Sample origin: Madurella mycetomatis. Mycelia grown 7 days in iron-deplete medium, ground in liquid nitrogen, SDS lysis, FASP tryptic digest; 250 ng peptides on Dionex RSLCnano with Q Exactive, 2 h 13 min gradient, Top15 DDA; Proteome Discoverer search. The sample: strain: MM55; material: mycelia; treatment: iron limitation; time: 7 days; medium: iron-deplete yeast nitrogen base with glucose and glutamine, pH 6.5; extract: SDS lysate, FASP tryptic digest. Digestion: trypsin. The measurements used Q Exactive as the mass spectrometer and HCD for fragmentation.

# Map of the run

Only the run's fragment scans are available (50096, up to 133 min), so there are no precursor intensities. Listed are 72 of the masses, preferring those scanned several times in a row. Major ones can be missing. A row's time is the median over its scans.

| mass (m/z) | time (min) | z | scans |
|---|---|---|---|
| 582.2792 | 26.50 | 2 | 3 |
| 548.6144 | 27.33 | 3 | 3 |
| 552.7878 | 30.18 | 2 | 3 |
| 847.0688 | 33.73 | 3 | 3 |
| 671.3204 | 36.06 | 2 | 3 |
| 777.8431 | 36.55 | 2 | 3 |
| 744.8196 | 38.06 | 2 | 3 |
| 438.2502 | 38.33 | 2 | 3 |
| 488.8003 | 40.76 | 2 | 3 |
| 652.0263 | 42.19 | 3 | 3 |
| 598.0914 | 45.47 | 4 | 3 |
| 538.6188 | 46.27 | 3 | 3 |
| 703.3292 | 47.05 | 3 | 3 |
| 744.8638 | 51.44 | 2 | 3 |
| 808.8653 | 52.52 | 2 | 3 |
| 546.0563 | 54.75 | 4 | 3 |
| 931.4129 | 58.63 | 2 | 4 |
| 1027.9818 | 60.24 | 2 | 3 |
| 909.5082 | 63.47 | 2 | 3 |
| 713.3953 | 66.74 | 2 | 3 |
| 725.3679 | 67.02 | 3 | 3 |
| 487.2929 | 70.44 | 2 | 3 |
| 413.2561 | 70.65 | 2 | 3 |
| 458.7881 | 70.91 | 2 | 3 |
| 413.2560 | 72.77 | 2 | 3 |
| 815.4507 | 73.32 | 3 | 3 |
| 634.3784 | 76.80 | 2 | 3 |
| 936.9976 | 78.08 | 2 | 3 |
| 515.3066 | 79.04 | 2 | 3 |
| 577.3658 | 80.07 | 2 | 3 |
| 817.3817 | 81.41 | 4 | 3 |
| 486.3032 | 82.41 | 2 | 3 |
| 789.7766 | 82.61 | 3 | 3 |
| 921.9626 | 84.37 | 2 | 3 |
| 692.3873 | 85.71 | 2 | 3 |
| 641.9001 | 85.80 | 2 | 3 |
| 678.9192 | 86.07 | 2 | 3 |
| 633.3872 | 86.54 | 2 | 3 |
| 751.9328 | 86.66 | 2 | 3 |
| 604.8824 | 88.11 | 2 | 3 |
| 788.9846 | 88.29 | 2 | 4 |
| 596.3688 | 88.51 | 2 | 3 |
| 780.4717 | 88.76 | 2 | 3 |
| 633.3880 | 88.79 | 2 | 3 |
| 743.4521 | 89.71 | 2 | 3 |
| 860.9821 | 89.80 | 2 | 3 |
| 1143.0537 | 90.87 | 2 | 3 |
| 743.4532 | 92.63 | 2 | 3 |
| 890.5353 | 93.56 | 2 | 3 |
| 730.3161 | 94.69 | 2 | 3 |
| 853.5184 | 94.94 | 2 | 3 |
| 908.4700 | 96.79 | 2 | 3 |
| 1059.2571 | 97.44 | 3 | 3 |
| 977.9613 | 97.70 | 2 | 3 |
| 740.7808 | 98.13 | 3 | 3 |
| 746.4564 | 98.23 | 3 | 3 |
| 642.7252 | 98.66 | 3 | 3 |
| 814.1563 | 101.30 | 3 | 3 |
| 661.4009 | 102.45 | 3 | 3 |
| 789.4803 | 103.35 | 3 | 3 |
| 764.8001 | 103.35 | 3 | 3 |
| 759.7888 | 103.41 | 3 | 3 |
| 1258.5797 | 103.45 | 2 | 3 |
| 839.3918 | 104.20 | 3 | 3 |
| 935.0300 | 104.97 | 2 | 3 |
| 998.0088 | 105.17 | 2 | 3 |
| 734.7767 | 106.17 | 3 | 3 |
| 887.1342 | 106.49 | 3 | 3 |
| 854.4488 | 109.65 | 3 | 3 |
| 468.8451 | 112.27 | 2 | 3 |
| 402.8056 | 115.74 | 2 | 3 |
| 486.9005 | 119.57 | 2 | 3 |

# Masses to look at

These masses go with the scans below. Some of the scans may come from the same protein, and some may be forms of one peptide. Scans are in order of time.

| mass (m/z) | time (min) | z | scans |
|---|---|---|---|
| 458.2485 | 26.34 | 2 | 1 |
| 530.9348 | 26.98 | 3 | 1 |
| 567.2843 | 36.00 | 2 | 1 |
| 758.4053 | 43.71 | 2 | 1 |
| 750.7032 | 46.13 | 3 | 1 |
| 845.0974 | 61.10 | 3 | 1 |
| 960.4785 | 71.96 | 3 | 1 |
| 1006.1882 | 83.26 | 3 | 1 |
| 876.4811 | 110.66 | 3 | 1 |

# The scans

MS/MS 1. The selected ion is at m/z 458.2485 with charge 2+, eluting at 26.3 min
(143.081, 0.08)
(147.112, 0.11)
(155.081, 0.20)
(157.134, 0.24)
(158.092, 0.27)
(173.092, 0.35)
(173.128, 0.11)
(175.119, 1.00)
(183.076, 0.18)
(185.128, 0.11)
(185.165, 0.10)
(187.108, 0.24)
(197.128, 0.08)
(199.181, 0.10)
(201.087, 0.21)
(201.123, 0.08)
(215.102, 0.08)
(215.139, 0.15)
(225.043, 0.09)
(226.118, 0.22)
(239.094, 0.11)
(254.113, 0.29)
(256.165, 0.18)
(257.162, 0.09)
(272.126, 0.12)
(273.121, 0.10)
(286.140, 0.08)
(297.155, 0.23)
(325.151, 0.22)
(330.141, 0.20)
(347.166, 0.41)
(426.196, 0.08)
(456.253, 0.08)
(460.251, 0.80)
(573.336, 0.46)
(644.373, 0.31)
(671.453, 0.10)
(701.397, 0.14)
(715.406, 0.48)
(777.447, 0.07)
Assignments: y1 +R = 175.12; y3 +GD = 347.17; y4 +L = 460.25; y5 +L = 573.34; y6 +A = 644.37; y7 +A = 715.41; b2 +EA = 201.09; b3 +A = 272.13; y1-NH3 = 158.09; y2-NH3 = 273.12; y3-NH3 = 330.14; b2-H2O = 183.08; b3-H2O = 254.11; b4-H2O = 325.15; a2 = 173.09; internal-AA = 143.08; internal-AL-CO = 157.13; internal-AL = 185.13; internal-AAL = 256.17; internal-LGD = 286.14
Proposed sequence: EAAALLGDR
How sure: confident
Could also be: none found
Protein: Fe-S cluster assembly protein DRE2 (MMYC01_200321, A0A175WDT4)

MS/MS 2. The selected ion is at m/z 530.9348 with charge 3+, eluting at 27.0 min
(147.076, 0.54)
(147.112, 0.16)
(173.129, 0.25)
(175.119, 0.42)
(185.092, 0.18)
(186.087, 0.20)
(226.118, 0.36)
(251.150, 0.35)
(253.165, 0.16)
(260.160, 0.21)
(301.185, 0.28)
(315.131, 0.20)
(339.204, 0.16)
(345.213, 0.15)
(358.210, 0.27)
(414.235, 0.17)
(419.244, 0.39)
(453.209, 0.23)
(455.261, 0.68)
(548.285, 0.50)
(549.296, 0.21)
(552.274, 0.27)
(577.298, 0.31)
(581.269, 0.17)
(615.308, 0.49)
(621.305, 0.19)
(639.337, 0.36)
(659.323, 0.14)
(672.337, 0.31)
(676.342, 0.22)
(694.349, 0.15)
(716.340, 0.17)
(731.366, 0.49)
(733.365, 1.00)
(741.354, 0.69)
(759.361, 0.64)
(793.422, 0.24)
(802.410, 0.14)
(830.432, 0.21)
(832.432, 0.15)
Assignments: y1 +R = 175.12; y3 +LM = 419.24; y4 +E = 548.29; y5 +Q = 676.34; y6 +G = 733.37; y7 +V = 832.43; b5 = 615.31; b7 +GS = 759.36; y5-NH3 = 659.32; y6-NH3 = 716.34; b2-NH3 = 253.17; b7-H2O = 741.35; a7 = 731.37; internal-GQ = 186.09; internal-GQE = 315.13
Proposed sequence: LRTEDGSVGQELMR
How sure: confident
Could also be: none found
Protein: Fe-S cluster assembly protein DRE2 (MMYC01_200321, A0A175WDT4)

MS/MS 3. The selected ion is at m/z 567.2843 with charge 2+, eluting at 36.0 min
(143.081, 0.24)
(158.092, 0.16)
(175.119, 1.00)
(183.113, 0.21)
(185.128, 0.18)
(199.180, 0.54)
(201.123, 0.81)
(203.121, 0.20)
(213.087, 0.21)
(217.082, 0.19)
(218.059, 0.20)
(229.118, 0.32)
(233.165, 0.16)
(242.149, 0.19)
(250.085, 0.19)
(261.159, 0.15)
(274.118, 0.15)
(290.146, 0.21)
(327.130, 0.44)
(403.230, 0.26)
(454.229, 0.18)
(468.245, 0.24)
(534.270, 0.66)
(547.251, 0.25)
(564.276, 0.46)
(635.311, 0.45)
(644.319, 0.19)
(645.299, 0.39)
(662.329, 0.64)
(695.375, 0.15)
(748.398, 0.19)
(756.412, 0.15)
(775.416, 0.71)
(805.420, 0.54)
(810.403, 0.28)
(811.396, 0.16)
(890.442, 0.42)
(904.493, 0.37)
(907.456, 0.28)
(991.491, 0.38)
Assignments: y1 +R = 175.12; y2 +D = 290.15; y3 +L = 403.23; y4 +M = 534.27; y5 +Q = 662.33; y6 +L = 775.42; y7 +D = 890.44; y8 +T = 991.49; b2 +AA = 143.08; y1-NH3 = 158.09; y5-H2O = 644.32; y5-NH3 = 645.30; b5-H2O = 454.23; internal-TD = 217.08; internal-LQ = 242.15
Proposed sequence: AATDLQMLDR
How sure: confident
Could also be: none found
Protein: Fe-S cluster assembly protein DRE2 (MMYC01_200321, A0A175WDT4)
Probable second peptide in the scan: EVVGLAPYER (2+, m/z 566.80): b2 = 229.12; y4 = 564.28; y5 = 635.31; y6 = 748.40; y7 = 805.42; y8 = 904.49

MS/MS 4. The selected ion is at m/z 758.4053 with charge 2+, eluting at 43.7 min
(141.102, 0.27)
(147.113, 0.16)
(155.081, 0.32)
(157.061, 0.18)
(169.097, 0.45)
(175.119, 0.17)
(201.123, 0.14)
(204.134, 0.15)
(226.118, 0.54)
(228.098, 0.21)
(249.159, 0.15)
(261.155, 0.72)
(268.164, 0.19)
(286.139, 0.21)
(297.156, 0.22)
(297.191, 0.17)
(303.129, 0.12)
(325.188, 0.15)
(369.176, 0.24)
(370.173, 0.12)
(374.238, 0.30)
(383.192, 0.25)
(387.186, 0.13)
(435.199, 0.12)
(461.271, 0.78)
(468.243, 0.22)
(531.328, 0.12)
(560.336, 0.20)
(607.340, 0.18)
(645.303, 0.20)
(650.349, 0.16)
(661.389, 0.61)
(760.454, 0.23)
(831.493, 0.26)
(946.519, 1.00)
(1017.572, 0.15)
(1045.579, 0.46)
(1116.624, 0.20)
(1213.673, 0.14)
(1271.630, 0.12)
Assignments: y1 +K = 147.11; y2 +G = 204.13; y3 +G = 261.16; y4 +I = 374.24; y5 +S = 461.27; y6 +V = 560.34; y7 +T = 661.39; y8 +V = 760.45; y9 +A = 831.49; y10 +D = 946.52; y11 +V = 1045.58; y12 +A = 1116.62; y13 +P = 1213.67; y13^2 = 607.34; b4 = 303.13; b2-H2O = 157.06; b3-H2O = 228.10; internal-PA-CO = 141.10; internal-GP = 155.08; internal-PA = 169.10; internal-VT = 201.12; internal-AGP = 226.12; internal-PAV = 268.16; internal-AVD = 286.14; internal-AGPA = 297.16; internal-GPAV = 325.19; internal-PAVD = 383.19; internal-DAVT = 387.19
Proposed sequence: SSAGPAVDAVTVSIGGK
How sure: confident
Could also be: none found
Protein: Fe-S cluster assembly protein DRE2 (MMYC01_200321, A0A175WDT4)

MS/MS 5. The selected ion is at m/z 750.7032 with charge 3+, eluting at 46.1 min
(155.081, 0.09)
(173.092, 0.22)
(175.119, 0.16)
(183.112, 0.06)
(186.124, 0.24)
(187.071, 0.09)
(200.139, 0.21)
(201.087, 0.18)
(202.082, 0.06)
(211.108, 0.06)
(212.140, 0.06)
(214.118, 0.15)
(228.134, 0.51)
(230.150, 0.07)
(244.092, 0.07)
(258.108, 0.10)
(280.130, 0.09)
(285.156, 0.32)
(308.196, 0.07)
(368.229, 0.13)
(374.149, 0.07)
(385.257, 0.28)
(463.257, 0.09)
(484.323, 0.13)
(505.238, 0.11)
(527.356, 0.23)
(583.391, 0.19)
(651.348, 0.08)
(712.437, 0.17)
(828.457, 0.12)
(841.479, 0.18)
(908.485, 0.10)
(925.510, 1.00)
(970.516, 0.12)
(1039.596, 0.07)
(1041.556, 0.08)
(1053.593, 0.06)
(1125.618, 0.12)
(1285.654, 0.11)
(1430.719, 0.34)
Assignments: y1 +R = 175.12; y3 +PL = 385.26; y4 +V = 484.32; y5 +V = 583.39; y6 +E = 712.44; y7 +E = 841.48; y8 +E = 970.52; y9 +A = 1041.56; y12 +PEY = 1430.72; b2 +AE = 201.09; b3 +G = 258.11; y3-NH3 = 368.23; a2 = 173.09; internal-GEG = 244.09
Proposed sequence: AEGEGFTKPEYAEEEVVPLR
How sure: confident
Could also be: none found
Protein: Fe-S cluster assembly protein DRE2 (MMYC01_200321, A0A175WDT4)

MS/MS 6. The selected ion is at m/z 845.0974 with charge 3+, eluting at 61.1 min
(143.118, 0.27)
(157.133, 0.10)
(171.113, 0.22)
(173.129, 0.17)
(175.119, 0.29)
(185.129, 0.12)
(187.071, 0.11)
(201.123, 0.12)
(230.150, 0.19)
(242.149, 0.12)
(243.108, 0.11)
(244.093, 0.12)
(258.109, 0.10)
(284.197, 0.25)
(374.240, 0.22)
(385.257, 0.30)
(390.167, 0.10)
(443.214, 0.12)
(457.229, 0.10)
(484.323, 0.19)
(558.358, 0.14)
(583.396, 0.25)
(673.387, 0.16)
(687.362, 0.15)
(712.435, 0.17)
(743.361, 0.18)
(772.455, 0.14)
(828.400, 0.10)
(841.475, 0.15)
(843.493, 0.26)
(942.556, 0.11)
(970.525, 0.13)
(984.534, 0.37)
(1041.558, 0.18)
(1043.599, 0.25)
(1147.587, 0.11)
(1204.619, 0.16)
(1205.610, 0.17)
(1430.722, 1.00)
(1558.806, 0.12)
Relative to scan 5, this peptide measures about 283.18 Da heavier. Recurring here: scan 5's y3, y4, y5, y6, y7, y8, y9 and y12.
Assignments: y1 +R = 175.12; y3 +PL = 385.26; y4 +V = 484.32; y5 +V = 583.40; y6 +E = 712.44; y7 +E = 841.48; y8 +E = 970.53; y9 +A = 1041.56; y10 +Y = 1204.62; y12 +PE = 1430.72; y13 +K = 1558.81; b2 +GL = 171.11; b3 +L = 284.20; a2 = 143.12; internal-LA-CO = 157.13; internal-LA = 185.13; internal-EG = 187.07; internal-TK = 230.15; internal-GEG = 244.09; internal-AEG = 258.11; internal-PEY = 390.17; internal-EEVV = 457.23
Proposed sequence: GLLAEGEGFTKPEYAEEEVVPLR
How sure: confident
Could also be: none found
Protein: Fe-S cluster assembly protein DRE2 (MMYC01_200321, A0A175WDT4)

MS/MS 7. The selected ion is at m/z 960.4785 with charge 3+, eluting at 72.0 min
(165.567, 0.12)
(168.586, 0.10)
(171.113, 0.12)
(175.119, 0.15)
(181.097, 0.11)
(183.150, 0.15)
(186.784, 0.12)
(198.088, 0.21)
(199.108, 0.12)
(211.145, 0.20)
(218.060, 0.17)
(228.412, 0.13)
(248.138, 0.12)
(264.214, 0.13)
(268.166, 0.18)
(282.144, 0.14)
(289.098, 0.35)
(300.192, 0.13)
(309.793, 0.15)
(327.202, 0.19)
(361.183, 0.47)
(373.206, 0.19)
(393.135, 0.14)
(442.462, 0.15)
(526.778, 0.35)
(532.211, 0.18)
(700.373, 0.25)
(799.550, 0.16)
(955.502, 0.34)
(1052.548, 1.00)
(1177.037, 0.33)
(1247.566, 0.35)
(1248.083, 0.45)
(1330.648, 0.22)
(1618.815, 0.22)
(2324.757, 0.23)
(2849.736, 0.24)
Assignments: y1 +R = 175.12; y6 = 700.37; y9 +PSA = 955.50; y10 +P = 1052.55; y10^2 = 526.78; b2 +PI = 211.15; a2 = 183.15; internal-PPS = 282.14
Proposed sequence: PILLDTTPDFGDPTMAAAPPSAPTAQQR
How sure: possible
Could also be: none found
Protein: Fe-S cluster assembly protein DRE2 (MMYC01_200321, A0A175WDT4), if the peptide is right

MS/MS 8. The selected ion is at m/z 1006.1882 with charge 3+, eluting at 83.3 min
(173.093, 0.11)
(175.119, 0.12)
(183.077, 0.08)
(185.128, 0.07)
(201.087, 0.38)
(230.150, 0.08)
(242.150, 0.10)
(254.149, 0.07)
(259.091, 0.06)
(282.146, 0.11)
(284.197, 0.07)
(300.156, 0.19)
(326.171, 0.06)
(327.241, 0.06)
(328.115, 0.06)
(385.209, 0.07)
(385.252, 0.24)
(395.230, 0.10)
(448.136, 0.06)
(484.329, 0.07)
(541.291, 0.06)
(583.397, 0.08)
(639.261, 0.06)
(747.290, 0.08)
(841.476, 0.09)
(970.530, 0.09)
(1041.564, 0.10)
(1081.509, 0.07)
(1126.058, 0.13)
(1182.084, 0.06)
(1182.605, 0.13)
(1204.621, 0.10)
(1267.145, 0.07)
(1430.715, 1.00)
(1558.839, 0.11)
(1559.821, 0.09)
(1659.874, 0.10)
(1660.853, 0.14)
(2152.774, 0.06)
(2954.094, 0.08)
Relative to scan 6, this peptide measures about 483.27 Da heavier. The peaks in common include scan 6's y4, y5, y7, y8, y9, y10, y12 and y13.
Assignments: y1 +R = 175.12; y3 +PL = 385.25; y4 +V = 484.33; y5 +V = 583.40; y7 +EE = 841.48; y8 +E = 970.53; y9 +A = 1041.56; y10 +Y = 1204.62; y12 +PE = 1430.72; y13 +K = 1558.84; y14 +T = 1659.87; y21^2 = 1182.08; b2 +EA = 201.09; b3 +V = 300.16; b6 +LAG = 541.29; b24^2 = 1267.15; y19-NH3^2 = 1081.51; b2-H2O = 183.08; b3-H2O = 282.15; b4-H2O = 395.23; a2 = 173.09; internal-LA = 185.13; internal-TK = 230.15; internal-LAG = 242.15; internal-EE = 259.09; internal-AVL = 284.20
Proposed sequence: EAVLAGLLAEGEGFTKPEYAEEEVVPLR
How sure: confident
Could also be: none found
Protein: Fe-S cluster assembly protein DRE2 (MMYC01_200321, A0A175WDT4)

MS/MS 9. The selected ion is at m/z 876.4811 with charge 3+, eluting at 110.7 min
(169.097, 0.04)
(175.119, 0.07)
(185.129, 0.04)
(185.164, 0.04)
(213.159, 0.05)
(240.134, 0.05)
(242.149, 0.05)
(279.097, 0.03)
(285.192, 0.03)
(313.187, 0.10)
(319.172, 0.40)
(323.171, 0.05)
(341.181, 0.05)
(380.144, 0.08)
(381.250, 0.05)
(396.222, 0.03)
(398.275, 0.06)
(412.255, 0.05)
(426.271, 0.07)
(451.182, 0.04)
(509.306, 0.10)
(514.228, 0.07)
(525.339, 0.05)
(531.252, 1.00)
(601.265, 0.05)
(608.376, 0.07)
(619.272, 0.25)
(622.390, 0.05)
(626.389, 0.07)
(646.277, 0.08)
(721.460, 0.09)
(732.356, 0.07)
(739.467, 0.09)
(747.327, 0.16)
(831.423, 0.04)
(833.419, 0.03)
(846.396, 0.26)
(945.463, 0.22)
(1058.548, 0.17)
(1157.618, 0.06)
Assignments: y1 +R = 175.12; y3 +GS = 319.17; y5 +PD = 531.25; y6 +D = 646.28; y7 +T = 747.33; y8 +V = 846.40; y9 +V = 945.46; y10 +L = 1058.55; y11 +V = 1157.62; b2 +LA = 185.13; b4 +AG = 313.19; b5 +L = 426.27; b6 +V = 525.34; b7 +T = 626.39; b8 +L = 739.47; y5-NH3 = 514.23; b7-H2O = 608.38; b8-H2O = 721.46; a4 = 285.19; a5 = 398.28; internal-PA = 169.10; internal-LV-CO = 185.16; internal-LV = 213.16; internal-PAA = 240.13; internal-AGL = 242.15; internal-YD = 279.10; internal-PAAT = 341.18; internal-TYD = 380.14; internal-ATYD = 451.18; internal-PAATYD = 619.27
Proposed sequence: LAAGLVTLPAATYDLVLVVTDPDGSR
How sure: confident
Could also be: none found
Protein: Fe-S cluster assembly protein DRE2 (MMYC01_200321, A0A175WDT4)

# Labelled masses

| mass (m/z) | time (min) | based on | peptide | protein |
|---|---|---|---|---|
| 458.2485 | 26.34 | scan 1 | EAAALLGDR | Fe-S cluster assembly protein DRE2 (A0A175WDT4) |
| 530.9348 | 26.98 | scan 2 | LRTEDGSVGQELMR | Fe-S cluster assembly protein DRE2 (A0A175WDT4) |
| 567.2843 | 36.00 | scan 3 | AATDLQMLDR | Fe-S cluster assembly protein DRE2 (A0A175WDT4) |
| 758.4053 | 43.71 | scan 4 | SSAGPAVDAVTVSIGGK | Fe-S cluster assembly protein DRE2 (A0A175WDT4) |
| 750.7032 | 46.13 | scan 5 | AEGEGFTKPEYAEEEVVPLR | Fe-S cluster assembly protein DRE2 (A0A175WDT4) |
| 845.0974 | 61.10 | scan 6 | GLLAEGEGFTKPEYAEEEVVPLR | Fe-S cluster assembly protein DRE2 (A0A175WDT4) |
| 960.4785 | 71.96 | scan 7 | PILLDTTPDFGDPTMAAAPPSAPTAQQR (uncertain) | Fe-S cluster assembly protein DRE2 (A0A175WDT4), if the peptide is right |
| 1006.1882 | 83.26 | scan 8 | EAVLAGLLAEGEGFTKPEYAEEEVVPLR | Fe-S cluster assembly protein DRE2 (A0A175WDT4) |
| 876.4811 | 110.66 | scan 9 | LAAGLVTLPAATYDLVLVVTDPDGSR | Fe-S cluster assembly protein DRE2 (A0A175WDT4) |

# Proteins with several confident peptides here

- Scans 1, 2, 3, 4, 5, 6, 8 and 9: 8 peptides of Fe-S cluster assembly protein DRE2 (MMYC01_200321, A0A175WDT4). These scans cover residues 56-91, 94-102, 118-159 and 184-200 of its 357 residues. Scan 7 may belong here too.